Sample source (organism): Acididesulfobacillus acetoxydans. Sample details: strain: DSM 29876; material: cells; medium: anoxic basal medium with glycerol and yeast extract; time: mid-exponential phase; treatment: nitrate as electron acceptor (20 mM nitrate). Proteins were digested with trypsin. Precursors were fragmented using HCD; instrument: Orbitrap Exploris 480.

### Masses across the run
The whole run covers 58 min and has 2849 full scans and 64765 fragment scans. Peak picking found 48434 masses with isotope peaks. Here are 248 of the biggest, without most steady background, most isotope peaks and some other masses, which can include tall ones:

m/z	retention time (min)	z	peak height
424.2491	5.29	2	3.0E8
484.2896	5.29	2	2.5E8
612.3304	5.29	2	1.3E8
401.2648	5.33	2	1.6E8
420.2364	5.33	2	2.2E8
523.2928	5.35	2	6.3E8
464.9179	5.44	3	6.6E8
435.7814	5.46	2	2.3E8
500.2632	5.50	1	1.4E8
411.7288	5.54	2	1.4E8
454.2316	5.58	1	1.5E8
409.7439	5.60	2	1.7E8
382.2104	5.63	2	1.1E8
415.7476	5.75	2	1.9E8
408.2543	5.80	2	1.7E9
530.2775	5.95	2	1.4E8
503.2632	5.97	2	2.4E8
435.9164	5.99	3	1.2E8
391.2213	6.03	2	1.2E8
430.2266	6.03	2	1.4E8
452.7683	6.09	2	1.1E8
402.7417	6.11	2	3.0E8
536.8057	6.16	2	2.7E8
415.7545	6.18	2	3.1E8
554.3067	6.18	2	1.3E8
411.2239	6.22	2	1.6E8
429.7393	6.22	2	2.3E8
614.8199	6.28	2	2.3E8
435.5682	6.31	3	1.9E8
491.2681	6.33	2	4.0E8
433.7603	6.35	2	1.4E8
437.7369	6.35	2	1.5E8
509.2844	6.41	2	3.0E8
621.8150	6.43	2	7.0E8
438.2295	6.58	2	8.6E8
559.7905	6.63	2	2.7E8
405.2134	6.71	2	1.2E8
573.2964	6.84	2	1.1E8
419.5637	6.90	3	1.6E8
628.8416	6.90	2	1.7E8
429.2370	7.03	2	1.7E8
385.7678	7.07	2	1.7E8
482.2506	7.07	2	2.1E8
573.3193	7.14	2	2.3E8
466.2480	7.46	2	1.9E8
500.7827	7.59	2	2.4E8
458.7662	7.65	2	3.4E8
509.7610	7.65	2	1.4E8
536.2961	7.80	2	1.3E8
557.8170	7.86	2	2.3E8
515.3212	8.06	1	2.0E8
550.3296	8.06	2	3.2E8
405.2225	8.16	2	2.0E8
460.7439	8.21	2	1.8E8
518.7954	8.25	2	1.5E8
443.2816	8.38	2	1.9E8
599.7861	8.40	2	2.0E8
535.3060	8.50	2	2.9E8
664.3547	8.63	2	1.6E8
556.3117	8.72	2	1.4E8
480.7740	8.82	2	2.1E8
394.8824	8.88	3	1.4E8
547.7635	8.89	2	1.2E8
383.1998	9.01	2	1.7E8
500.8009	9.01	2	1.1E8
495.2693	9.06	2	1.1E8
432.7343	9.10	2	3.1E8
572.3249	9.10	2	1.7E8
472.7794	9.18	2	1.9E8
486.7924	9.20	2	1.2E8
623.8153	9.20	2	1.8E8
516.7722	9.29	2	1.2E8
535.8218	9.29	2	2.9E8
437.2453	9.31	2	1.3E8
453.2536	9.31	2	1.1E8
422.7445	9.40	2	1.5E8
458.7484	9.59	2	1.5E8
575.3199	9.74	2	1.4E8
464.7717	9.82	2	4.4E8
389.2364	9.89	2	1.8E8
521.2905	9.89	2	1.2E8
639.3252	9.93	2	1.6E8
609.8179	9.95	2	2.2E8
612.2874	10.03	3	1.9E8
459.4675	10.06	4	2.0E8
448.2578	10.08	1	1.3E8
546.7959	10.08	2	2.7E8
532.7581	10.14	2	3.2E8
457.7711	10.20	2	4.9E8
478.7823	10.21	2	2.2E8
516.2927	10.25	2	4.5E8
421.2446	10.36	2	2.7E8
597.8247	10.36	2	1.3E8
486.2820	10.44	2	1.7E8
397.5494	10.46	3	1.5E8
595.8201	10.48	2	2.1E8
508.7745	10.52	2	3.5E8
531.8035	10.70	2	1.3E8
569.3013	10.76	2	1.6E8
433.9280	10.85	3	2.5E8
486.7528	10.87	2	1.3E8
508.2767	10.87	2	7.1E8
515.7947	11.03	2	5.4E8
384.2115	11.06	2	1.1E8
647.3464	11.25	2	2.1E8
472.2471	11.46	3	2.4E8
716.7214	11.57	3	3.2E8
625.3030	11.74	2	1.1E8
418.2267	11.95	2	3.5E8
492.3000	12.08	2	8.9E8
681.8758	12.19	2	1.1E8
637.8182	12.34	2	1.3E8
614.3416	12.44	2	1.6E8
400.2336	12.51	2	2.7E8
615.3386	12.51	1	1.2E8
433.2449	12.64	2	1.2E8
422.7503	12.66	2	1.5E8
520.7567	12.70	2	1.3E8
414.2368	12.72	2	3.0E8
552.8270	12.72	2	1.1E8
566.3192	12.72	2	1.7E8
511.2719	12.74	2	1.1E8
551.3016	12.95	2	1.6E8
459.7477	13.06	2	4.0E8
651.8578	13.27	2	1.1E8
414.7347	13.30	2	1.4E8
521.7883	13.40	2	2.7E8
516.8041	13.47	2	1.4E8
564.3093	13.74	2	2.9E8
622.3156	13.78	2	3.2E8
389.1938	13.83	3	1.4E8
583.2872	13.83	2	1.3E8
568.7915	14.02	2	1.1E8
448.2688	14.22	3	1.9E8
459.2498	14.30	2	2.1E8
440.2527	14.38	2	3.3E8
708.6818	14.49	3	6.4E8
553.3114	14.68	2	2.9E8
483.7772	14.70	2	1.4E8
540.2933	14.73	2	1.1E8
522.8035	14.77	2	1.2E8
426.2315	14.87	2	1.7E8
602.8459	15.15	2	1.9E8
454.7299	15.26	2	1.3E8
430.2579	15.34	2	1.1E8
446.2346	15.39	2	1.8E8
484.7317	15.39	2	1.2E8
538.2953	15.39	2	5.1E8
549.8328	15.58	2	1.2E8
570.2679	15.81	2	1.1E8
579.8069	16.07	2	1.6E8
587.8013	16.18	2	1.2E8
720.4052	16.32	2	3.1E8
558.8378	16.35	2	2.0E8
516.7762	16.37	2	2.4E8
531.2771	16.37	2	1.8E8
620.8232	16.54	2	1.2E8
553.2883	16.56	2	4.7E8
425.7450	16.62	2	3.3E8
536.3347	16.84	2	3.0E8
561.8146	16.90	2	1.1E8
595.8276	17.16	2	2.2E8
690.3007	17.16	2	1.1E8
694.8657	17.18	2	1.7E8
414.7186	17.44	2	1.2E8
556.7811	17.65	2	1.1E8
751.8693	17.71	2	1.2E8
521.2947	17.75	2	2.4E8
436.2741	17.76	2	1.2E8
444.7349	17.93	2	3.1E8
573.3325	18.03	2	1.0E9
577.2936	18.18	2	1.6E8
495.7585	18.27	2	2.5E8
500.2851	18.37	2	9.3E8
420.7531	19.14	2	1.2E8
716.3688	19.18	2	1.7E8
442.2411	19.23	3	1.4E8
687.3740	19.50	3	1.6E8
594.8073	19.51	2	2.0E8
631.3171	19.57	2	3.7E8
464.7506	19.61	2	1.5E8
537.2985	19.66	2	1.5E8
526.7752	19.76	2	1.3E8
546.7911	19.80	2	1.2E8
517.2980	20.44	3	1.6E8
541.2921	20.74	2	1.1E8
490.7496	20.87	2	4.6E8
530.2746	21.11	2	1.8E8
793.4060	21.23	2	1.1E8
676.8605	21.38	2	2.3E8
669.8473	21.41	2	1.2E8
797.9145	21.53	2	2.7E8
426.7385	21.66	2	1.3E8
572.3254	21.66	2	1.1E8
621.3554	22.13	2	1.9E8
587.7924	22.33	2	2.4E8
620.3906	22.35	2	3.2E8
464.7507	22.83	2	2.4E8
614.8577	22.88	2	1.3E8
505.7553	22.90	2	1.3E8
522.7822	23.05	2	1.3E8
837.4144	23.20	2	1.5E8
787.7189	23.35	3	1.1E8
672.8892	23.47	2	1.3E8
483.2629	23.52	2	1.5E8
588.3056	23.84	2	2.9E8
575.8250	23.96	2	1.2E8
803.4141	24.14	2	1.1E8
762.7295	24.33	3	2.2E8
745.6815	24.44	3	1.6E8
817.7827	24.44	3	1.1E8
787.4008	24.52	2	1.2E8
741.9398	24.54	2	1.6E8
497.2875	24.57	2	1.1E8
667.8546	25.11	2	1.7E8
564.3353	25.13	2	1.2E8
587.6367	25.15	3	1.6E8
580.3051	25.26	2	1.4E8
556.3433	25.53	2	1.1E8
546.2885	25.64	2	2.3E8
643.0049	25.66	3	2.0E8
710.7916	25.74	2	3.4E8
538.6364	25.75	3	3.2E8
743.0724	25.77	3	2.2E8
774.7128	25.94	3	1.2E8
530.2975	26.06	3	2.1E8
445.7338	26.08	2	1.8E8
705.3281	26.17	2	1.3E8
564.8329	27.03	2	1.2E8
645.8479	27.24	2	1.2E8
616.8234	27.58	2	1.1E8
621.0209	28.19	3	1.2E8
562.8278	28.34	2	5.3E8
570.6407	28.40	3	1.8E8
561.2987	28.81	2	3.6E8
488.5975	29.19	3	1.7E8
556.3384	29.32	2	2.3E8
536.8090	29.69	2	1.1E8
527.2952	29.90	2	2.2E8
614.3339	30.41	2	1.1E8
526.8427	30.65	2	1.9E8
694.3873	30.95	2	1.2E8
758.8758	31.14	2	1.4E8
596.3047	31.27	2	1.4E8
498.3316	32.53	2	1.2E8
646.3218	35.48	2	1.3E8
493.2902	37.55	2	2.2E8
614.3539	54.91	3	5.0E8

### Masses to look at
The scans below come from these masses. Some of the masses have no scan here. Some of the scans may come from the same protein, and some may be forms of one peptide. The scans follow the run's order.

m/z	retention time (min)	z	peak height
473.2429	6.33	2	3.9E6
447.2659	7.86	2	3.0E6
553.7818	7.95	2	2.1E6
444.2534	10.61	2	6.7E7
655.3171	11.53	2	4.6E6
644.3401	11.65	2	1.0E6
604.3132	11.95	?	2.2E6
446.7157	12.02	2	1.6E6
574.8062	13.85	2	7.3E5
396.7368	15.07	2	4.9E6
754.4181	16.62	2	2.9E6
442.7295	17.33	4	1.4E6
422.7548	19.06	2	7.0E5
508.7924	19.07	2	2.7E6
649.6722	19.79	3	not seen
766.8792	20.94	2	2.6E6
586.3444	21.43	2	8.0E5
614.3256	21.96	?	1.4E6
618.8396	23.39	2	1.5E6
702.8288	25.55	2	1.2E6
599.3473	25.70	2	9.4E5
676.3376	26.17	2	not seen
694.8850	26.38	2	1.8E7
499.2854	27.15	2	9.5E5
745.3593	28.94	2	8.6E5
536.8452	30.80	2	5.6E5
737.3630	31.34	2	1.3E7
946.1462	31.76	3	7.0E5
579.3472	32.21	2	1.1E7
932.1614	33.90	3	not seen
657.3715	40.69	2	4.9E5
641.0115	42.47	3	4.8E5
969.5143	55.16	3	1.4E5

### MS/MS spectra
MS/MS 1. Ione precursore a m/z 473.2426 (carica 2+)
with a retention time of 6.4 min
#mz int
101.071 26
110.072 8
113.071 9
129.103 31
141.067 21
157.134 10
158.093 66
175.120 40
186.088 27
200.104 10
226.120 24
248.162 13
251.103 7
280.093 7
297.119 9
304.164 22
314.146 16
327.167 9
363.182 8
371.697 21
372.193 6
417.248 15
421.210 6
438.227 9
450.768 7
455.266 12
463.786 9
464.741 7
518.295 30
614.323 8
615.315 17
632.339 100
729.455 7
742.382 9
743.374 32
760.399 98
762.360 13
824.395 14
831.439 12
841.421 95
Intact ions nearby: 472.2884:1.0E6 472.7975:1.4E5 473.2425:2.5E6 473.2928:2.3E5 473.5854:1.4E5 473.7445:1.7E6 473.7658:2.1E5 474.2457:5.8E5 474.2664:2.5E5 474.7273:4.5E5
Assigned peaks: 101.071 [immonium Q], 158.093 [a2], 175.120 [y1], 186.088 [b2], 200.104 [AQ internal], 297.119 [b3-17], 304.164 [y2], 314.146 [b3], 371.697 [y6-18^2], 372.193 [y6-17^2], 417.248 [y3], 518.295 [y4], 614.323 [y5-18], 615.315 [y5-17], 632.339 [y5], 742.382 [y6-18], 743.374 [y6-17], 760.399 [y6], 831.439 [y7]
Peptide candidates:
1. NAQNTLER - almost certain, 99%
Source protein: Glutamate 5-kinase (proB, A0A8S0WYT8)

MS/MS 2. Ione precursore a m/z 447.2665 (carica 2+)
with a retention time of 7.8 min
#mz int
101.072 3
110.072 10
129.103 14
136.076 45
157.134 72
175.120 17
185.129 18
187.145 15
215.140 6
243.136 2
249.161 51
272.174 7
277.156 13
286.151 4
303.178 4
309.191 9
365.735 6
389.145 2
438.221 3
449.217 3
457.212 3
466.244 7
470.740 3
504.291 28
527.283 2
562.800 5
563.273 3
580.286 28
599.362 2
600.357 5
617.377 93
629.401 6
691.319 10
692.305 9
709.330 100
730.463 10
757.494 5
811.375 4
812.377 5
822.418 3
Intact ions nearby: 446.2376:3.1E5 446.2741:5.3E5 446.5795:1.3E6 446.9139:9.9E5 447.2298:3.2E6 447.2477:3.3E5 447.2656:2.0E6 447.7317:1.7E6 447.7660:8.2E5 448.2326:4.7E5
Assigned peaks: 136.076 [immonium Y], 175.120 [y1], 249.161 [a2], 277.156 [b2], 309.191 [y5^2], 365.735 [y6^2], 504.291 [y4], 599.362 [y5-18], 617.377 [y5], 730.463 [y6]
Peptide candidates:
1. YILSNKR - almost certain, 98%
Source protein: ParE toxin of type II toxin-antitoxin system, parDE (DEACI_2556, A0A8S0Y3A9)

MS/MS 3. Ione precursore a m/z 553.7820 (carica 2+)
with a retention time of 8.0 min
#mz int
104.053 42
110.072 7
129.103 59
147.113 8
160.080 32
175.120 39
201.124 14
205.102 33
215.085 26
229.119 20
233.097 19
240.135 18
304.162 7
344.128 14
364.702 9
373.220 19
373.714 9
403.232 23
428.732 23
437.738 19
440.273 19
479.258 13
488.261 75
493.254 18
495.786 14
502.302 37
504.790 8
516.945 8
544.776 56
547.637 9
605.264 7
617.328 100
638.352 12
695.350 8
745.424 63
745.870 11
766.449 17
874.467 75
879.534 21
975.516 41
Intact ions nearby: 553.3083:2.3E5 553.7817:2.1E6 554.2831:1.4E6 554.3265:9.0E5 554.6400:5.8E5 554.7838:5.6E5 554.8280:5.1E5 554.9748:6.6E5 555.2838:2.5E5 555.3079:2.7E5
Assigned peaks: 104.053 [immonium M], 175.120 [y1], 201.124 [VE-28 internal], 205.102 [a2], 215.085 [b2-18], 229.119 [VE internal], 233.097 [b2], 304.162 [y2], 344.128 [b3-18], 364.702 [y6-17^2], 373.220 [y6^2], 403.232 [y3], 428.732 [y7-18^2], 437.738 [y7^2], 479.258 [y8-18^2], 488.261 [y8^2], 502.302 [y4], 544.776 [precursor-18^2], 605.264 [b5], 617.328 [y5], 745.424 [y6], 874.467 [y7], 975.516 [y8]
Peptide candidates:
1. MTEKDVVER - almost certain, 99%
Source protein: CO dehydrogenase flavoprotein-like, FAD-binding, subdomain 2 (DEACI_0105, A0A8S0WDR4)

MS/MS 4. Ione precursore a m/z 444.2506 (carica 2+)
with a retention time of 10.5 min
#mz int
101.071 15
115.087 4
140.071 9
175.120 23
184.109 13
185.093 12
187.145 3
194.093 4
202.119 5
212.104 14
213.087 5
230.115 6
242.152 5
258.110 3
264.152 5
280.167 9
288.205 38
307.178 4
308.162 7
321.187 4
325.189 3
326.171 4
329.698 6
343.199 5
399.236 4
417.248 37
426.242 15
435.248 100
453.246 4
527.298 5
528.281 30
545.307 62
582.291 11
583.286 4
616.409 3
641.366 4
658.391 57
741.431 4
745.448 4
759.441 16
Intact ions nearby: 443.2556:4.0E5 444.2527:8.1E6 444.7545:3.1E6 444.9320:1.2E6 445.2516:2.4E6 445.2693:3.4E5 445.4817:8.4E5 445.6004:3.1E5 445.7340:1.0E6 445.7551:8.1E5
Assigned peaks: 101.071 [a1], 175.120 [y1], 202.119 [a2], 212.104 [b2-18], 213.087 [b2-17], 230.115 [b2], 242.152 [LQ internal], 258.110 [QE internal], 264.152 [y4-18^2], 288.205 [y2], 321.187 [y5-17^2], 325.189 [b3-18], 326.171 [b3-17], 329.698 [y5^2], 343.199 [b3], 399.236 [y3-18], 417.248 [y3], 435.248 [precursor-18^2], 453.246 [b4-18], 527.298 [y4-18], 528.281 [y4-17], 545.307 [y4], 582.291 [b5-18], 641.366 [y5-17], 658.391 [y5], 741.431 [y6-18], 759.441 [y6]
Peptide candidates:
1. QTLQEIR - highly likely, 90%
Source protein: Coat F domain (DEACI_2870, A0A8S0XYI2)

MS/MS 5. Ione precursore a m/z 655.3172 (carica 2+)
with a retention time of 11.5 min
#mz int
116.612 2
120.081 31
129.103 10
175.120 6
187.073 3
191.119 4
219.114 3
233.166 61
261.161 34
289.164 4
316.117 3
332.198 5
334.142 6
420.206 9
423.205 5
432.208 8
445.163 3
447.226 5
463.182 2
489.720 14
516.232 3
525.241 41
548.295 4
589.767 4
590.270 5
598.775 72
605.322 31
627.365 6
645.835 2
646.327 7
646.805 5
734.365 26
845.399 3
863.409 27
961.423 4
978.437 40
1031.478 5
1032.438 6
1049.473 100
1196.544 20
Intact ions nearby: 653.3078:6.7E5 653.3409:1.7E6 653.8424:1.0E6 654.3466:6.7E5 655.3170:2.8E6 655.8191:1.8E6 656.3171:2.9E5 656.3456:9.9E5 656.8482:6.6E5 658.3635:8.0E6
Assigned peaks: 120.081 [immonium F], 175.120 [y1], 187.073 [AD internal], 191.119 [FA-28 internal], 219.114 [FA internal], 233.166 [a2], 261.161 [b2], 289.164 [y2], 316.117 [ADE internal], 332.198 [b3], 334.142 [FAD internal], 420.206 [y3], 423.205 [y7-18^2], 432.208 [y7^2], 445.163 [ADEE internal], 447.226 [b4], 463.182 [FADE internal], 489.720 [y8^2], 516.232 [y9-18^2], 525.241 [y9^2], 548.295 [y4], 589.767 [y10-18^2], 590.270 [y10-18^2 isotope], 598.775 [y10^2], 605.322 [y5], 646.805 [precursor-17^2], 734.365 [y6], 845.399 [y7-18], 863.409 [y7], 978.437 [y8], 1032.438 [y9-17], 1049.473 [y9], 1196.544 [y10]
Peptide candidates:
1. IFADEEGKMNR - almost certain, 99%
Source protein: D-aminoacyl-tRNA deacylase (dtd, A0A8S0W3H9)

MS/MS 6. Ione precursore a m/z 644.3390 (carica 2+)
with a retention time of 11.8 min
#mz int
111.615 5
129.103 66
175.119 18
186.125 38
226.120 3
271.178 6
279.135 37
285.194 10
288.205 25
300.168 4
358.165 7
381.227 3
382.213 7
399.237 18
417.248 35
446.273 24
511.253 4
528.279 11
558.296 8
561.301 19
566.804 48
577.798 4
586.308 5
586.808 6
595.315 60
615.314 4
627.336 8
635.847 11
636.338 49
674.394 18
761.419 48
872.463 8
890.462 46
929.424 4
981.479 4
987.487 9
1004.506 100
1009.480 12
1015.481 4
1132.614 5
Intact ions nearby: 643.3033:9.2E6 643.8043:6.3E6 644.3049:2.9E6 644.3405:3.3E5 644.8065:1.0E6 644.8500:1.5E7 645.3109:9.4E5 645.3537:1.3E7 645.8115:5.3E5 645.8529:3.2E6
Assigned peaks: 175.119 [y1], 271.178 [b3], 288.205 [y2], 929.424 [b9]
Peptide candidates:
1. KAAGM(ox)DPIEALR - less likely, 30%
Source protein: FtsX-like permease family (DEACI_0134, A0A8S0W1L6), if the peptide is right
Looks chimeric with: VGKNESLDSALR, 2+, precursor 644.86. Ions: 285.194 [b3], 399.237 [b4], 446.273 [y4], 528.279 [b5], 561.301 [y5], 761.419 [y7], 890.462 [y8], 1004.506 [y9]

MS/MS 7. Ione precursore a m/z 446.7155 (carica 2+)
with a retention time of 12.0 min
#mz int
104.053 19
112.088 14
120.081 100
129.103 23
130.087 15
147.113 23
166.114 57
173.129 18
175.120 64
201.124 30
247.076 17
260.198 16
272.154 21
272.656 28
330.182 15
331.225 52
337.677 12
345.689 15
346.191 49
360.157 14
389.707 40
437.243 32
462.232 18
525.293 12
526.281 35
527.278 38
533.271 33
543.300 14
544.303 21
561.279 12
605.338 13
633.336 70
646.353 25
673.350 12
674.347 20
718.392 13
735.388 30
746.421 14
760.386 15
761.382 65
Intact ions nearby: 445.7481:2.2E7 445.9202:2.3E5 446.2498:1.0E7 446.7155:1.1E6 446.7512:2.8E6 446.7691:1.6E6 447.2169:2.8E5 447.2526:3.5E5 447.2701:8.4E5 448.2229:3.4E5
Assigned peaks: 104.053 [immonium M], 112.088 [immonium R-17], 175.120 [y1], 247.076 [b2], 360.157 [b3], 462.232 [y4], 533.271 [y5], 646.353 [y6], 761.382 [y7]
Peptide candidates:
1. MDLAEASR - almost certain, 99%
Source protein: Glutamate 5-kinase (proB, A0A8S0WYT8)

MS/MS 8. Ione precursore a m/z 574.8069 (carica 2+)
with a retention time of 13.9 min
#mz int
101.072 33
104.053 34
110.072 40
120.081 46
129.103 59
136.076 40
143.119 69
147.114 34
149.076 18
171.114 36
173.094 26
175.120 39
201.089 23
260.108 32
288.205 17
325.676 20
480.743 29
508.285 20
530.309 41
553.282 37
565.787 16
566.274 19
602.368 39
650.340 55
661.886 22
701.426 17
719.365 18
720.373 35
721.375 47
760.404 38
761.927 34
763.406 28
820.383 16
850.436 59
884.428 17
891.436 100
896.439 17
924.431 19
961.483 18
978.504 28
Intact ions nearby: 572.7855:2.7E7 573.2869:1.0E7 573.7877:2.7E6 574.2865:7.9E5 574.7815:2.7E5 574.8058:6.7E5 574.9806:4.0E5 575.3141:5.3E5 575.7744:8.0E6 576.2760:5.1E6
Assigned peaks: 101.072 [immonium Q], 104.053 [immonium M], 129.103 [y1-18], 143.119 [a2], 147.114 [y1], 171.114 [b2], 480.743 [y9-18^2], 763.406 [y7], 850.436 [y8], 978.504 [y9]
Peptide candidates:
1. AVQSGDTMVLK - highly likely, 90%
Source protein: Acyl-CoA N-acyltransferase (DEACI_0218, A0A8S0WDV5)

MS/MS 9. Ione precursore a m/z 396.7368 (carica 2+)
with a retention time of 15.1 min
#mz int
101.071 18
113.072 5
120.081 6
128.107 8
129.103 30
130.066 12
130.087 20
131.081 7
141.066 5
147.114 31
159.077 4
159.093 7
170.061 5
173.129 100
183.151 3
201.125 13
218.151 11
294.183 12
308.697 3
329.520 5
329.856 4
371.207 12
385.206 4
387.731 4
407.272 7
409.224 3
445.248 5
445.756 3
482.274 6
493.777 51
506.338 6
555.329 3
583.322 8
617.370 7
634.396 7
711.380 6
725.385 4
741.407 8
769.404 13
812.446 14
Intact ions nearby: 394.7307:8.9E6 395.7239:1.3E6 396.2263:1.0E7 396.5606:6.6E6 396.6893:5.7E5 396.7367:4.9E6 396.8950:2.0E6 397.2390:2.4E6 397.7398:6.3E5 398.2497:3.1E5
Assigned peaks: 101.071 [immonium Q], 120.081 [immonium F], 129.103 [y1-18], 130.087 [y1-17], 131.081 [a2], 141.066 [b2-18], 147.114 [y1], 159.077 [b2], 294.183 [y2], 387.731 [precursor-18^2], 407.272 [y3], 506.338 [y4], 617.370 [y5-17], 634.396 [y5]
Peptide candidates:
1. GTQVLFK - almost certain, 99%
Source protein: 2-hydroxy-3-oxopropionate reductase (DEACI_1128, A0A8S0Y2A9)

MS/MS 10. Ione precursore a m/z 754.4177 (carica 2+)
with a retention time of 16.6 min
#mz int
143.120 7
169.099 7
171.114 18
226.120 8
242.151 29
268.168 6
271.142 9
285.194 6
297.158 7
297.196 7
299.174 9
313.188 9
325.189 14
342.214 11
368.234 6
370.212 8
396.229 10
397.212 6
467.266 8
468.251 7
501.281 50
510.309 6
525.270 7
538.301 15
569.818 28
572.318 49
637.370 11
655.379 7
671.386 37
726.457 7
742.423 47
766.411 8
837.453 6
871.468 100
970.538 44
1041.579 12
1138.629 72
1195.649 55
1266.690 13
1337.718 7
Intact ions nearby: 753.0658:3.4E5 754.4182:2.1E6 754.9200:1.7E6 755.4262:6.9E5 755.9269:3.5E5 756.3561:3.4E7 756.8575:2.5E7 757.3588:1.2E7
Assigned peaks: 143.120 [a2], 169.099 [PA internal], 171.114 [b2], 226.120 [AGP internal], 242.151 [b3], 268.168 [PAV internal], 271.142 [AAAG internal], 285.194 [a4], 297.158 [AAGP internal], 313.188 [b4], 325.189 [GPAV internal], 342.214 [a5], 370.212 [b5], 397.212 [PAVE internal], 467.266 [b6], 468.251 [PAVEA internal], 501.281 [y5], 510.309 [a7], 538.301 [b7], 569.818 [y12^2], 572.318 [y6], 637.370 [b8], 671.386 [y7], 742.423 [y8], 766.411 [b9], 837.453 [b10], 871.468 [y9], 970.538 [y10], 1041.579 [y11], 1138.629 [y12], 1195.649 [y13], 1266.690 [y14], 1337.718 [y15]
Peptide candidates:
1. VAAAGPAVEAVAPATGR - almost certain, 99%
Source protein: FtsX-like permease family (DEACI_0134, A0A8S0W1L6)

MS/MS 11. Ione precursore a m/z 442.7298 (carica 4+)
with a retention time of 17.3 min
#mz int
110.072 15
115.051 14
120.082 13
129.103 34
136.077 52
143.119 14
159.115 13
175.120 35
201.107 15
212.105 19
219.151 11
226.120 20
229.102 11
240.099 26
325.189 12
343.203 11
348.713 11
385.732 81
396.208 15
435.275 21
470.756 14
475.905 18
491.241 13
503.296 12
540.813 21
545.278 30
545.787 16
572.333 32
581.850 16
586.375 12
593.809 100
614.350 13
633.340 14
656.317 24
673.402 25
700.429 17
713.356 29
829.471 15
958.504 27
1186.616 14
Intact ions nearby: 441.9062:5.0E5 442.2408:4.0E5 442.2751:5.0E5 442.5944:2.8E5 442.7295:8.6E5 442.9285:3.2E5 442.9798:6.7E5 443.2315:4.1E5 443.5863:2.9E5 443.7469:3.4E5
Assigned peaks: no assignments
Peptide candidates: not identified

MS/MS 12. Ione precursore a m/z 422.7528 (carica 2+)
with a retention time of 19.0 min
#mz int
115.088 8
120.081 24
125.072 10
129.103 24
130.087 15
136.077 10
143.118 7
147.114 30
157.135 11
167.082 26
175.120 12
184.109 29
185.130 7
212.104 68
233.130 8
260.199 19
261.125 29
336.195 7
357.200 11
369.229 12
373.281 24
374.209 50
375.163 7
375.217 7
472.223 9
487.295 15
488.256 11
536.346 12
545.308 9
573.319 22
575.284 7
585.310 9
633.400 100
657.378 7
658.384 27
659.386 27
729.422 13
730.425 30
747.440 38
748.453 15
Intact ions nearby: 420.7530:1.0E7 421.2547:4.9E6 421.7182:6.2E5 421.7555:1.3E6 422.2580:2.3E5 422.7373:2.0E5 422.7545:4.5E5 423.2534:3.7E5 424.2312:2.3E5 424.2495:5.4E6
Assigned peaks: 129.103 [y1-18], 130.087 [y1-17], 136.077 [immonium Y], 147.114 [y1], 184.109 [a2], 212.104 [b2], 233.130 [PY-28 internal], 260.199 [y2], 261.125 [PY internal], 373.281 [y3], 374.209 [PYL internal], 472.223 [b4], 487.295 [PYLL internal], 488.256 [NPYL internal], 536.346 [y4], 585.310 [b5], 633.400 [y5], 730.425 [y6-17], 747.440 [y6]
Peptide candidates:
1. PNPYLLK - almost certain, 99%
Source protein: Diaminopimelate decarboxylase (lysA, A0A8S0XAF5)

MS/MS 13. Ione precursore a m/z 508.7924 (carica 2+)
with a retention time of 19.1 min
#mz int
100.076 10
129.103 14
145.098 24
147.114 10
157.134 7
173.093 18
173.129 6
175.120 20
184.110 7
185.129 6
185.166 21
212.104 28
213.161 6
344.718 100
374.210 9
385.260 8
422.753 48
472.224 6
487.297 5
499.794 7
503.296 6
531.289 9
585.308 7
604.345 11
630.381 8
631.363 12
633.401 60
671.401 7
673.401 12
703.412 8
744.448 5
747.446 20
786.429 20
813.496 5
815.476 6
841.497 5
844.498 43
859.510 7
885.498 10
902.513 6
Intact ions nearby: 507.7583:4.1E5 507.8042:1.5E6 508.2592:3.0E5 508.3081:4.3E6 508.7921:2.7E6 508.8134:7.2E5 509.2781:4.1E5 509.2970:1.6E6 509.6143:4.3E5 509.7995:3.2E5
Compared with scan 12, this peptide measures about 172.08 Da heavier. Shared peaks include that scan's y1, y5 and y6.
Assigned peaks: 129.103 [y1-18], 145.098 [a2], 147.114 [y1], 173.093 [b2], 374.210 [PYL internal], 422.753 [y7^2], 472.224 [PNPY internal], 487.297 [PYLL internal], 499.794 [precursor-18^2], 585.308 [PNPYL internal], 633.401 [y5], 747.446 [y6], 844.498 [y7]
Peptide candidates:
1. ATPNPYLLK - highly likely, 90%
Source protein: Diaminopimelate decarboxylase (lysA, A0A8S0XAF5)

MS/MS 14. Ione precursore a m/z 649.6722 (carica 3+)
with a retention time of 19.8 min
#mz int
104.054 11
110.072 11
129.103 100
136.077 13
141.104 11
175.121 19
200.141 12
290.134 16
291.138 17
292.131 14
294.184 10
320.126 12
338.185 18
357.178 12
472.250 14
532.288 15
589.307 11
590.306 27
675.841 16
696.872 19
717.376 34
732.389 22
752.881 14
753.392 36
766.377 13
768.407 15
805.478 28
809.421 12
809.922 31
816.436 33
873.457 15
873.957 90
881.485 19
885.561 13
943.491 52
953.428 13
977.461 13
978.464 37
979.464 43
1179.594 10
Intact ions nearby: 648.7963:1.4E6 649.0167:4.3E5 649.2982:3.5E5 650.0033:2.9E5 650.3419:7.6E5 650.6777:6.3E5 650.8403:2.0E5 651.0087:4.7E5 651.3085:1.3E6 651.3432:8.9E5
Assigned peaks: 136.077 [immonium Y], 175.121 [y1], 590.306 [y10^2], 675.841 [y12^2], 732.389 [y13^2], 768.407 [b9], 881.485 [y16^2], 977.461 [b11-17], 1179.594 [y10]
Peptide candidates:
1. AGGNAIIGNPEESKYGLTR - about even, 60%
Source protein: Diaminopimelate decarboxylase (lysA, A0A8S0XAF5), if the peptide is right

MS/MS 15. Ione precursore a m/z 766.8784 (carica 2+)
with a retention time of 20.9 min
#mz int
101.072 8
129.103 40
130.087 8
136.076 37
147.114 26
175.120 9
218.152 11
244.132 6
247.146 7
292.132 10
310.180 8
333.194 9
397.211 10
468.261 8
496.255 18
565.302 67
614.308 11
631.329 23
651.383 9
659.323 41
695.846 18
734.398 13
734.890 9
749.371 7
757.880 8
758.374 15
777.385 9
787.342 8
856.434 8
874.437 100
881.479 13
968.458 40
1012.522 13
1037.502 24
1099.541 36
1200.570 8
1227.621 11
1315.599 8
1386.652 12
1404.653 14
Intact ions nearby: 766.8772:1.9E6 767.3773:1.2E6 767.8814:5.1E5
Assigned peaks: 129.103 [y1-18], 130.087 [y1-17], 136.076 [immonium Y], 147.114 [y1], 310.180 [y2], 333.194 [b3], 397.211 [y3], 468.261 [a4], 496.255 [b4], 565.302 [y5], 631.329 [a5], 659.323 [b5], 757.880 [precursor-18^2], 758.374 [precursor-17^2], 777.385 [y7], 856.434 [y8-18], 874.437 [y8], 968.458 [b8], 1037.502 [y9], 1200.570 [y10], 1386.652 [b12], 1404.653 [y12]
Peptide candidates:
1. KGFYYPPDPASYK - almost certain, 99%
Source protein: CO dehydrogenase flavoprotein-like, FAD-binding, subdomain 2 (DEACI_0105, A0A8S0WDR4)

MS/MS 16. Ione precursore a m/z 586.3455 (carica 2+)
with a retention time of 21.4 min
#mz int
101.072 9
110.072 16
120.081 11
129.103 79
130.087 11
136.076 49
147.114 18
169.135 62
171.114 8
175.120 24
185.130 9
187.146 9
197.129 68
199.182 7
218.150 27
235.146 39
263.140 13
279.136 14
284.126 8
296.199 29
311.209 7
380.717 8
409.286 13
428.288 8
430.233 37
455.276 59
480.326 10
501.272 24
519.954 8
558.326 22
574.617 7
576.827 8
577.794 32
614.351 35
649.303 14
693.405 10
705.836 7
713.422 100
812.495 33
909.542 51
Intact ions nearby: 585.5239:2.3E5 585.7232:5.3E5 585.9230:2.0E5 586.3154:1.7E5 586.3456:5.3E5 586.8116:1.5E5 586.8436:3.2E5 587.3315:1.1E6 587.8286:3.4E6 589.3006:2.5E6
Assigned peaks: 129.103 [y1-18], 130.087 [y1-17], 136.076 [immonium Y], 147.114 [y1], 169.135 [PV-28 internal], 185.130 [IA internal], 197.129 [PV internal], 218.150 [y2], 235.146 [a2], 263.140 [b2], 284.126 [APD internal], 296.199 [PVV internal], 430.233 [y4], 455.276 [y9^2], 501.272 [y5], 558.326 [b5], 614.351 [y6], 713.422 [y7], 812.495 [y8], 909.542 [y9]
Peptide candidates:
1. VYPVVIAPDAK - almost certain, 99%
Source protein: ParE toxin of type II toxin-antitoxin system, parDE (DEACI_2556, A0A8S0Y3A9)

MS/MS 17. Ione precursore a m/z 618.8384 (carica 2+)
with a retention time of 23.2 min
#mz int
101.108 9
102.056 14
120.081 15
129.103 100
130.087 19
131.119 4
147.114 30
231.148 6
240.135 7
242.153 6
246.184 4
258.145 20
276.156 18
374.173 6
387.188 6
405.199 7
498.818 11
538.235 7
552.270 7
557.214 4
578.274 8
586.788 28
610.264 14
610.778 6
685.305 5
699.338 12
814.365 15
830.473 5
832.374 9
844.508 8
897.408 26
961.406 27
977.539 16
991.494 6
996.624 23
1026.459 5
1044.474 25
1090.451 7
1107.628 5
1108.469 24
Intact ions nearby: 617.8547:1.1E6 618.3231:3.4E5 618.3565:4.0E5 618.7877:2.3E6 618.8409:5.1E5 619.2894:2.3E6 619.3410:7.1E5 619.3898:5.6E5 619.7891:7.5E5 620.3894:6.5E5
Assigned peaks: 101.108 [a1], 102.056 [immonium E], 120.081 [immonium F], 129.103 [y1-18], 130.087 [y1-17], 147.114 [y1], 246.184 [y2], 830.473 [y8], 977.539 [y9], 991.494 [b9]
Peptide candidates:
1. KMFEDVVAAVK - highly likely, 90%
Source protein: D-aminoacyl-tRNA deacylase (dtd, A0A8S0W3H9)
Looks chimeric with: KFM(ox)DFFEEK, 2+, precursor 618.79. Ions: 276.156 [y2], 405.199 [y3], 538.235 [b4], 552.270 [y4], 685.305 [b5], 699.338 [y5], 814.365 [y6], 832.374 [b6], 961.406 [y7], 1108.469 [y8]

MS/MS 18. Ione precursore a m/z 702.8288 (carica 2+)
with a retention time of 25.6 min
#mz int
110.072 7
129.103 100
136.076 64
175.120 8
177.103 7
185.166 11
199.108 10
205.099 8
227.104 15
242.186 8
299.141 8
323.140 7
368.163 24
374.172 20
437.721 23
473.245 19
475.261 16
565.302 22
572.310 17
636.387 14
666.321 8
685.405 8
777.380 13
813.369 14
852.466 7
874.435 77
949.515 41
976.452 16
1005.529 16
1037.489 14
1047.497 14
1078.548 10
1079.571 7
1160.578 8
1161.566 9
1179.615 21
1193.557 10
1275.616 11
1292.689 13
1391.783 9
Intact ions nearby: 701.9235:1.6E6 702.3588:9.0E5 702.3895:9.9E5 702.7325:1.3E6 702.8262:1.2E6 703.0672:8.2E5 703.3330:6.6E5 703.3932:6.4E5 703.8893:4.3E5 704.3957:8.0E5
Against scan 15, the neutral mass is about 128.10 Da lighter. Shared peaks include scan 15's y5, y7 and y8. Shifted by that mass: that scan's b3 to 205.099 (b2 here), b4 to 368.163 (b3 here).
Assigned peaks: 129.103 [y1-18], 136.076 [immonium Y], 177.103 [a2], 205.099 [b2], 368.163 [b3], 437.721 [y8^2], 565.302 [y5], 777.380 [y7], 874.435 [y8]
Peptide candidates:
1. GFYYPPDPASYK - highly likely, 90%
Source protein: CO dehydrogenase flavoprotein-like, FAD-binding, subdomain 2 (DEACI_0105, A0A8S0WDR4)
Looks chimeric with: LKPEFVVITEPTDGKIYR, 3+, precursor 702.39. Ions: 175.120 [y1], 242.186 [b2], 636.387 [y5], 852.466 [y7], 949.515 [y8], 1179.615 [y10], 1292.689 [y11]

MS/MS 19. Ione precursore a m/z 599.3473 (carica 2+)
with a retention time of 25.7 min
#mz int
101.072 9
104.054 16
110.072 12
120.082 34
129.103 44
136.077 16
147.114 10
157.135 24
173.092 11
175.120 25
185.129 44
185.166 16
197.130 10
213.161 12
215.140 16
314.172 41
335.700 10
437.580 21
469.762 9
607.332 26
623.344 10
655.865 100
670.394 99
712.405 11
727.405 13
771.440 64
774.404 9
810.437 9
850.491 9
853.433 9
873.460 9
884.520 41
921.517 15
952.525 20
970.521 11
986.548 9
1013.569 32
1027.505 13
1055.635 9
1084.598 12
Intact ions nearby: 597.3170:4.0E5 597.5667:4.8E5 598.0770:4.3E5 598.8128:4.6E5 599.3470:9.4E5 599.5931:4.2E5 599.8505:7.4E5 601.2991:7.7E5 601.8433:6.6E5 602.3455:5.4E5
Assigned peaks: 157.135 [a2], 175.120 [y1], 185.129 [b2], 185.166 [LV-28 internal], 197.130 [IT-18 internal], 213.161 [LV internal], 215.140 [IT internal], 314.172 [b3], 335.700 [y6^2], 670.394 [y6], 771.440 [y7], 884.520 [y8], 1013.569 [y9], 1084.598 [y10]
Peptide candidates:
1. LAEITPEGLVR - almost certain, 99%
Source protein: alanine--glyoxylate transaminase (DEACI_1374, A0A8S0XBC2)

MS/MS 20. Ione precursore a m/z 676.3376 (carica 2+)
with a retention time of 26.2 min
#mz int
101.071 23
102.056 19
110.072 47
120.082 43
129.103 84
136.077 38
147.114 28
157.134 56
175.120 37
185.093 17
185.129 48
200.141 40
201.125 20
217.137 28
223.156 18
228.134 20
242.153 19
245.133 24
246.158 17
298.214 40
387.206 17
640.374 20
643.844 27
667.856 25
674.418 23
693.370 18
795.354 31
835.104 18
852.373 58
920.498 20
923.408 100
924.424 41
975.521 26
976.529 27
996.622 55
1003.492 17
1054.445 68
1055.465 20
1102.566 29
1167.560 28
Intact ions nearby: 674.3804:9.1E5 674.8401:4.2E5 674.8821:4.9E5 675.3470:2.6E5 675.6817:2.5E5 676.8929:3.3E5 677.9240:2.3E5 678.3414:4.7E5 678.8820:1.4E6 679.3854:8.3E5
Assigned peaks: 102.056 [immonium E], 120.082 [immonium F], 129.103 [y1-18], 147.114 [y1], 157.134 [a2], 185.129 [b2], 298.214 [b3], 387.206 [AIMA internal], 795.354 [y7], 852.373 [y8], 923.408 [y9], 1054.445 [y10]
Peptide candidates:
1. LAIMAGGEEADFK - almost certain, 99%
Source protein: 2-hydroxy-3-oxopropionate reductase (DEACI_1128, A0A8S0Y2A9)

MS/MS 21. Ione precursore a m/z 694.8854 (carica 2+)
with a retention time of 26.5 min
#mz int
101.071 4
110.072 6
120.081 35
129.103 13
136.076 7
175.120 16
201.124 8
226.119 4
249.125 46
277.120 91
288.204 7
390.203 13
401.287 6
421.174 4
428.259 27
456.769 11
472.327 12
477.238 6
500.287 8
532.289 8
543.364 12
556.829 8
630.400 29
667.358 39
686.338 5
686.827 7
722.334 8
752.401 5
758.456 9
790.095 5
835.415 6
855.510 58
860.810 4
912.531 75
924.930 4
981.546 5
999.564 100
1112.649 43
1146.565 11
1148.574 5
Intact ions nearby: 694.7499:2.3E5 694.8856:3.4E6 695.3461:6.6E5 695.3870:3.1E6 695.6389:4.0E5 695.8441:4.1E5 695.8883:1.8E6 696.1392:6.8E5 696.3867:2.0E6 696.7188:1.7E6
Assigned peaks: 101.071 [immonium Q], 120.081 [immonium F], 175.120 [y1], 201.124 [LS internal], 226.119 [PQ internal], 249.125 [a2], 277.120 [b2], 288.204 [y2], 390.203 [b3], 401.287 [y3], 428.259 [y8^2], 456.769 [y9^2], 472.327 [y4], 477.238 [b4], 500.287 [y10^2], 543.364 [y5], 556.829 [y11^2], 630.400 [y6], 758.456 [y7], 855.510 [y8], 912.531 [y9], 981.546 [y10-18], 999.564 [y10], 1112.649 [y11]
Peptide candidates:
1. FELSGPQSAAIIR - almost certain, 99%
Source protein: Beta sliding clamp (DEACI_0452, A0A8S0VVM9)

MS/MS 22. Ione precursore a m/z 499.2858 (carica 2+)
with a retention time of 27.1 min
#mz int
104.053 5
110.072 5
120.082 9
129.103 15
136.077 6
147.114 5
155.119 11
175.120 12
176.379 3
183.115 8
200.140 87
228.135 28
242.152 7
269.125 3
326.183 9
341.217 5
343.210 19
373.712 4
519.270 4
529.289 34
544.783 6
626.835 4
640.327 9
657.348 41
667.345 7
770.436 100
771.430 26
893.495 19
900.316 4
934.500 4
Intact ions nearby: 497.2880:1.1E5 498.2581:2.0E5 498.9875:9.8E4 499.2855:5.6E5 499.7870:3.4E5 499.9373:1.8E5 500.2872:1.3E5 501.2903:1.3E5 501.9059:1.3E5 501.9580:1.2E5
Assigned peaks: 175.120 [y1], 200.140 [a2], 228.135 [b2], 242.152 [LQ internal], 326.183 [y3-17], 341.217 [b3], 343.210 [y3], 529.289 [y4], 640.327 [y5-17], 657.348 [y5], 770.436 [y6]
Peptide candidates:
1. NILQWPAR - almost certain, 99%
Source protein: Acyl-CoA N-acyltransferase (DEACI_0218, A0A8S0WDV5)

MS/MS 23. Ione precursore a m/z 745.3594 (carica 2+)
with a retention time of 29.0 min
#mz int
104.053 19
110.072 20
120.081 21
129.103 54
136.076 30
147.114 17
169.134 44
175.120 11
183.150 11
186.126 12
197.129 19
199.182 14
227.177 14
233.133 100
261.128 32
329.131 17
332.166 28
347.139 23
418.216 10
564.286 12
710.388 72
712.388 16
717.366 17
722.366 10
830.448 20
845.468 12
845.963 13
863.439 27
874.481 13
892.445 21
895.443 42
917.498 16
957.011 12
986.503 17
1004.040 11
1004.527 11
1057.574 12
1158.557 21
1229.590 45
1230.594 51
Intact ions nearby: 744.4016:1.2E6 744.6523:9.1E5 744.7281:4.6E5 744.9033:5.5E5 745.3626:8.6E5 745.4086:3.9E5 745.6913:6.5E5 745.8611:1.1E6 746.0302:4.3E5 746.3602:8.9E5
Assigned peaks: 104.053 [immonium M], 120.081 [immonium F], 129.103 [y1-18], 136.076 [immonium Y], 147.114 [y1], 197.129 [b2-64], 233.133 [a2], 261.128 [b2], 332.166 [b3], 564.286 [PGFYV internal], 710.388 [y6], 986.503 [y8], 1158.557 [y10], 1229.590 [y11], 1230.594 [y11 isotope]
Peptide candidates:
1. M(ox)IAGDFEPGFYVK - highly likely, 90%
Source protein: 2-hydroxy-3-oxopropionate reductase (DEACI_1128, A0A8S0Y2A9)

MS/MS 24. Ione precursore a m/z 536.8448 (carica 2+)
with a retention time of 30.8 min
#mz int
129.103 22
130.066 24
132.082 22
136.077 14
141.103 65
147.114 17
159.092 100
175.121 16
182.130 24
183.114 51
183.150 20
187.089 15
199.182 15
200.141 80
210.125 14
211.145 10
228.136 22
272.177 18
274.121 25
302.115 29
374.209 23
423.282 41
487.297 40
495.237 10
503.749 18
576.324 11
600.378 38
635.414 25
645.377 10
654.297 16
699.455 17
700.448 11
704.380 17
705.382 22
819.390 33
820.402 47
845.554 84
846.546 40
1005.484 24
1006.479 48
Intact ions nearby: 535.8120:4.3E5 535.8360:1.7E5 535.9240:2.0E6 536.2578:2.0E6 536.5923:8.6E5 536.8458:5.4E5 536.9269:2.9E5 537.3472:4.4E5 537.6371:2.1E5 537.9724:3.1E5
Assigned peaks: 129.103 [y1-18], 136.077 [immonium Y], 147.114 [y1], 200.141 [a2], 210.125 [b2-18], 228.136 [b2], 374.209 [PLY internal], 423.282 [y7^2], 487.297 [PLYL internal], 600.378 [PLYLI internal], 635.414 [y5], 845.554 [y7]
Peptide candidates:
1. QVPLYLIVK - highly likely, 90%
Source protein: Acyl-CoA N-acyltransferase (DEACI_0218, A0A8S0WDV5)

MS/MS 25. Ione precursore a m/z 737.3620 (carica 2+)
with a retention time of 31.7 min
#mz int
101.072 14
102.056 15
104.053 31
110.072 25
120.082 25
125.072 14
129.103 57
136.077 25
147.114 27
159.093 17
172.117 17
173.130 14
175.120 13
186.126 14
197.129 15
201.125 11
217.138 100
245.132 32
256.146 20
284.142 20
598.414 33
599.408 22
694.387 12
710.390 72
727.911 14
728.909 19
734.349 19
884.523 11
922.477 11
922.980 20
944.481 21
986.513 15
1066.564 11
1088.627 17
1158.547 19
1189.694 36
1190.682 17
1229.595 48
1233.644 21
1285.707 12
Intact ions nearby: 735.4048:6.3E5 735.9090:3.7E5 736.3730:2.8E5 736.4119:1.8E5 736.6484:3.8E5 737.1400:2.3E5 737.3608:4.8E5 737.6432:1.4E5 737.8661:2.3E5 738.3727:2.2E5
Against scan 23, the neutral mass is about 15.99 Da lighter. Recurring here: that scan's y1, y6, y8, y10 and y11. Moved by the same mass: that scan's b2 to 245.132.
Assigned peaks: 102.056 [immonium E], 104.053 [immonium M], 120.082 [immonium F], 129.103 [y1-18], 136.077 [immonium Y], 147.114 [y1], 217.138 [a2], 245.132 [b2], 710.390 [y6], 986.513 [y8], 1158.547 [y10], 1229.595 [y11]
Peptide candidates:
1. MIAGDFEPGFYVK - highly likely, 90%
Source protein: 2-hydroxy-3-oxopropionate reductase (DEACI_1128, A0A8S0Y2A9)

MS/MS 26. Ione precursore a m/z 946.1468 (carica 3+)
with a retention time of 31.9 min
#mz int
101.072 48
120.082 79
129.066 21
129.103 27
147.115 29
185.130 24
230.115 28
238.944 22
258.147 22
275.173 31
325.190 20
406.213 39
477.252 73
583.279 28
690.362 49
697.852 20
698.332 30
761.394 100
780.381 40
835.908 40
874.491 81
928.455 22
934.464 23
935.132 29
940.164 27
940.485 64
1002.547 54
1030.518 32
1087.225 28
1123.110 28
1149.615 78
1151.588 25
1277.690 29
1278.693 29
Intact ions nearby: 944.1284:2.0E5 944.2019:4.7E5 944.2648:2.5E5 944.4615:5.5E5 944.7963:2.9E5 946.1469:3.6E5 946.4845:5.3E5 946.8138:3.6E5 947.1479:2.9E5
Assigned peaks: 101.072 [a1], 120.082 [immonium F], 129.103 [y1-18], 147.115 [y1], 185.130 [LA internal], 230.115 [b2], 258.147 [y2-17], 275.173 [y2], 325.190 [b3-18], 406.213 [y3], 477.252 [y4], 583.279 [b5-17], 690.362 [y6], 697.852 [b12-18^2], 698.332 [b12-17^2], 761.394 [y7], 780.381 [b13^2], 835.908 [b14-17^2], 874.491 [y8], 940.485 [precursor-17^3], 1002.547 [y9], 1149.615 [y10], 1277.690 [y11], 1278.693 [y11 isotope]
Peptide candidates:
1. QTLQEIRNGDEQFQFQLANVAMQK - highly likely, 90%
Source protein: Coat F domain (DEACI_2870, A0A8S0XYI2)

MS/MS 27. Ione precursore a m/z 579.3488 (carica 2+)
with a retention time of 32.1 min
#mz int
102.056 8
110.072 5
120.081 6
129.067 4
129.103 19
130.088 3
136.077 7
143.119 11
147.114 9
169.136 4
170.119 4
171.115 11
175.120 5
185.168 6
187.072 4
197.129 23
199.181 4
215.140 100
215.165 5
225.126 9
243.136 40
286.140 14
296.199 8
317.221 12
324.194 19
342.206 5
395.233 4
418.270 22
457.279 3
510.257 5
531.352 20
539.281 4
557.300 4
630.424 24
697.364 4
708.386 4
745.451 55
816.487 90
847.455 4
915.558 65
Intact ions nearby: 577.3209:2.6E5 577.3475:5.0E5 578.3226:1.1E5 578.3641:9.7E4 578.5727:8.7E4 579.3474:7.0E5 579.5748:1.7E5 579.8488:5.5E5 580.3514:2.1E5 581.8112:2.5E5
Assigned peaks: 102.056 [a1], 129.103 [y1-18], 130.088 [y1-17], 143.119 [VA-28 internal], 147.114 [y1], 171.115 [VA internal], 187.072 [AD internal], 215.140 [a2], 225.126 [b2-18], 243.136 [b2], 286.140 [VAD internal], 317.221 [y3], 324.194 [b3-18], 342.206 [b3], 395.233 [b4-18], 418.270 [y4], 510.257 [b5-18], 531.352 [y5], 630.424 [y6], 745.451 [y7], 816.487 [y8], 915.558 [y9]
Peptide candidates:
1. EIVADVLTGLK - almost certain, 99%
Source protein: Coat F domain (DEACI_2870, A0A8S0XYI2)

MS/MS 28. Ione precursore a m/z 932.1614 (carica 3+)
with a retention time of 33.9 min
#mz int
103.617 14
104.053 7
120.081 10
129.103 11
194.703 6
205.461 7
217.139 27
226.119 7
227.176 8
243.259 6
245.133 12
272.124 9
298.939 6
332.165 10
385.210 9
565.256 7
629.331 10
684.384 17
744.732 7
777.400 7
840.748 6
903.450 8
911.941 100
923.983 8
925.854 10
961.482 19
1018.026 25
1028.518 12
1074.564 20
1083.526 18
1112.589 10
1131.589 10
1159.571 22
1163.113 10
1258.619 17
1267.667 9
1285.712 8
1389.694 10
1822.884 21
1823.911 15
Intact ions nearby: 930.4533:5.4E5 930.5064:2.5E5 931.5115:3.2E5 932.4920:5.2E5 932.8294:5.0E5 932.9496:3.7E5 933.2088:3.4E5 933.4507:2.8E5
Assigned peaks: 104.053 [immonium M], 217.139 [a2], 226.119 [QP internal], 227.176 [LI internal], 245.133 [b2], 332.165 [b3], 565.256 [PAAGHM internal], 629.331 [b6-18], 684.384 [y6], 911.941 [y17^2], 961.482 [y18^2], 1018.026 [y19^2], 1028.518 [y9], 1074.564 [y20^2], 1159.571 [y10], 1258.619 [y11], 1389.694 [y12], 1822.884 [y17]
Peptide candidates:
1. MLSTTLILVPAAGHMVMSEQPQAVNR - highly likely, 90%
Source protein: Alpha/beta hydrolase fold-1 (DEACI_1316, A0A8S0VWB0)

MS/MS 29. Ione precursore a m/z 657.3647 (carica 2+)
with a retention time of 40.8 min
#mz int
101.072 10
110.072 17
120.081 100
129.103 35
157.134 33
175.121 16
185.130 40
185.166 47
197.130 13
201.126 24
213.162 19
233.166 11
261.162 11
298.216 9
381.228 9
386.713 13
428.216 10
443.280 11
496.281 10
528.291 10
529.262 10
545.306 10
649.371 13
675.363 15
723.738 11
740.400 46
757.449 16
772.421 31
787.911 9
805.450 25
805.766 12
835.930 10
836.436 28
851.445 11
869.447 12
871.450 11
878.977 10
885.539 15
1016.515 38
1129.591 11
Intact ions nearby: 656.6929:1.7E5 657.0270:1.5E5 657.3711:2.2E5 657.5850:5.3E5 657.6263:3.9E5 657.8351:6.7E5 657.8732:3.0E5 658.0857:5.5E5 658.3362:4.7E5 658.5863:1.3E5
Assigned peaks: 120.081 [immonium F], 129.103 [y1-18], 157.134 [a2], 185.130 [b2], 298.216 [b3], 496.281 [y4], 740.400 [y6], 869.447 [y7], 1016.515 [y8], 1129.591 [y9]
Peptide candidates:
1. ALIFEPFFTTK - almost certain, 99%
Source protein: histidine kinase (DEACI_0709, A0A8S0X3G0)
Looks chimeric with: LGQELDLFSLHDEGPGFPFFHPK, 4+, precursor 657.58. Ions: 381.228 [y3], 428.216 [b4], 675.363 [y5], 772.421 [y6]

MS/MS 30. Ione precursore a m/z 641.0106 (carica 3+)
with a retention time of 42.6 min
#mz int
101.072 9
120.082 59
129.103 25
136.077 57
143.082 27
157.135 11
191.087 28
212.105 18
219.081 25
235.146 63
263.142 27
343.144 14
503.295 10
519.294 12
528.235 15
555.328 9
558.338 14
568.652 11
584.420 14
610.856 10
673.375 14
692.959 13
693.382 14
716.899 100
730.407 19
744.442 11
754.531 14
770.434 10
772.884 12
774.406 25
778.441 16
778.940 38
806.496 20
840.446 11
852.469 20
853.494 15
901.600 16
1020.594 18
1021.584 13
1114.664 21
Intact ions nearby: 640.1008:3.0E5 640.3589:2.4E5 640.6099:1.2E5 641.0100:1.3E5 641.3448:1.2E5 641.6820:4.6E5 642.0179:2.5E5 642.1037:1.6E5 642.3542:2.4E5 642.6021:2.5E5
Assigned peaks: 101.072 [immonium Q], 120.082 [immonium F], 191.087 [a2], 219.081 [b2], 503.295 [y4], 519.294 [y14^3], 744.442 [y6], 778.441 [y14^2], 1114.664 [y10]
Peptide candidates:
1. SMFPNMVSGILQIAKER - highly likely, 90%
Source protein: CO dehydrogenase flavoprotein-like, FAD-binding, subdomain 2 (DEACI_0105, A0A8S0WDR4)

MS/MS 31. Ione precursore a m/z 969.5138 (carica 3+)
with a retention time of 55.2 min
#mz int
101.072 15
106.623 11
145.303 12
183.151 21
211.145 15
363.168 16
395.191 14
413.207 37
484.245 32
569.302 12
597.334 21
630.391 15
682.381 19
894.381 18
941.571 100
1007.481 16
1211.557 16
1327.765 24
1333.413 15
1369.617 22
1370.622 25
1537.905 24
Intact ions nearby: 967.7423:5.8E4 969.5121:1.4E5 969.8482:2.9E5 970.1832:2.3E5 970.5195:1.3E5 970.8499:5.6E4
Assigned peaks: 101.072 [immonium Q], 183.151 [IP-28 internal], 211.145 [IP internal], 363.168 [b3], 413.207 [PISD internal], 484.245 [PISDA internal], 569.302 [PTIEQ internal], 630.391 [y5], 682.381 [PTIEQL internal], 941.571 [y8], 1327.765 [y12], 1369.617 [b13], 1370.622 [b13 isotope], 1537.905 [y14]
Peptide candidates:
1. YAQPGFEGMGFAIPISDALPTIEQLIK - about even, 60%
Source protein: Peptidase S1C (DEACI_2844, A0A8S0WZU4), if the peptide is right

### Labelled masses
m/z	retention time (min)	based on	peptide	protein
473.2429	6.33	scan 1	NAQNTLER	proB
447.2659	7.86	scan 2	YILSNKR	ParE toxin of type II toxin-antitoxin system, parDE (A0A8S0Y3A9)
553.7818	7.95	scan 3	MTEKDVVER	CO dehydrogenase flavoprotein-like, FAD-binding, subdomain 2 (A0A8S0WDR4)
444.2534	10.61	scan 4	QTLQEIR	Coat F domain (A0A8S0XYI2)
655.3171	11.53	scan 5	IFADEEGKMNR	dtd
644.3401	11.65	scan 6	KAAGM(ox)DPIEALR (only a guess)	FtsX-like permease family (A0A8S0W1L6), if the peptide is right
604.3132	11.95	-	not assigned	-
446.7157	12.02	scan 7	MDLAEASR	proB
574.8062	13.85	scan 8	AVQSGDTMVLK	Acyl-CoA N-acyltransferase (A0A8S0WDV5)
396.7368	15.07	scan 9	GTQVLFK	2-hydroxy-3-oxopropionate reductase (A0A8S0Y2A9)
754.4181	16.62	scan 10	VAAAGPAVEAVAPATGR	FtsX-like permease family (A0A8S0W1L6)
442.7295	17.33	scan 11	not assigned	-
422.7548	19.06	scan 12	PNPYLLK	lysA
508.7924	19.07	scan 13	ATPNPYLLK	lysA
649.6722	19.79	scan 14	AGGNAIIGNPEESKYGLTR (uncertain)	lysA, if the peptide is right
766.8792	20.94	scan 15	KGFYYPPDPASYK	CO dehydrogenase flavoprotein-like, FAD-binding, subdomain 2 (A0A8S0WDR4)
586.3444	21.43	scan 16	VYPVVIAPDAK	ParE toxin of type II toxin-antitoxin system, parDE (A0A8S0Y3A9)
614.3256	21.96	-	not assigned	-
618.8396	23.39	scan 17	KMFEDVVAAVK	dtd
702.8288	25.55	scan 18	GFYYPPDPASYK	CO dehydrogenase flavoprotein-like, FAD-binding, subdomain 2 (A0A8S0WDR4)
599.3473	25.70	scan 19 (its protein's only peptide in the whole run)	LAEITPEGLVR	alanine--glyoxylate transaminase (A0A8S0XBC2) (rests on one peptide)
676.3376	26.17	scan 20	LAIMAGGEEADFK	2-hydroxy-3-oxopropionate reductase (A0A8S0Y2A9)
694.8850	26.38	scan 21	FELSGPQSAAIIR	Beta sliding clamp (A0A8S0VVM9)
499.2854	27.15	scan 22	NILQWPAR	Acyl-CoA N-acyltransferase (A0A8S0WDV5)
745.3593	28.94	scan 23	M(ox)IAGDFEPGFYVK	2-hydroxy-3-oxopropionate reductase (A0A8S0Y2A9)
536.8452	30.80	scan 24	QVPLYLIVK	Acyl-CoA N-acyltransferase (A0A8S0WDV5)
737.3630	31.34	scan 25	MIAGDFEPGFYVK	2-hydroxy-3-oxopropionate reductase (A0A8S0Y2A9)
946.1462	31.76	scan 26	QTLQEIRNGDEQFQFQLANVAMQK	Coat F domain (A0A8S0XYI2)
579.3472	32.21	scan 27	EIVADVLTGLK	Coat F domain (A0A8S0XYI2)
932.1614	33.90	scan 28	MLSTTLILVPAAGHMVMSEQPQAVNR	Alpha/beta hydrolase fold-1 (A0A8S0VWB0)
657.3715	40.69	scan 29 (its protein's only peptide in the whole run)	ALIFEPFFTTK	histidine kinase (A0A8S0X3G0) (rests on one peptide)
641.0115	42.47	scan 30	SMFPNMVSGILQIAKER	CO dehydrogenase flavoprotein-like, FAD-binding, subdomain 2 (A0A8S0WDR4)
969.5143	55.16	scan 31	YAQPGFEGMGFAIPISDALPTIEQLIK (uncertain)	Peptidase S1C (A0A8S0WZU4), if the peptide is right

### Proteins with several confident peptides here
- Scans 1 and 7: 2 peptides of Glutamate 5-kinase (proB, A0A8S0WYT8). These scans cover residues 107-114 and 117-124 of its 381 residues.
- Scans 2 and 16: 2 peptides of ParE toxin of type II toxin-antitoxin system, parDE (DEACI_2556, A0A8S0Y3A9). These scans cover residues 7-17 and 71-77 of its 108 residues.
- Scans 3, 15, 18 and 30: 4 peptides of CO dehydrogenase flavoprotein-like, FAD-binding, subdomain 2 (DEACI_0105, A0A8S0WDR4). These scans cover residues 1-9, 124-136 and 346-362 of its 459 residues.
- Scans 4, 26 and 27: 3 peptides of Coat F domain (DEACI_2870, A0A8S0XYI2). These scans cover residues 5-15 and 35-58 of its 82 residues.
- Scans 5 and 17: 2 peptides of D-aminoacyl-tRNA deacylase (dtd, A0A8S0W3H9). These scans cover residues 54-64 and 104-114 of its 149 residues.
- Scans 8, 22 and 24: 3 peptides of Acyl-CoA N-acyltransferase (DEACI_0218, A0A8S0WDV5). These scans cover residues 82-92, 174-181 and 396-404 of its 429 residues.
- Scans 9, 20, 23 and 25: 3 peptides of 2-hydroxy-3-oxopropionate reductase (DEACI_1128, A0A8S0Y2A9). These scans cover residues 139-151, 229-241 and 283-289 of its 303 residues.
- Scans 12 and 13: 2 peptides of Diaminopimelate decarboxylase (lysA, A0A8S0XAF5). These scans cover residues 57-65 of its 417 residues. Scan 14 may belong here too.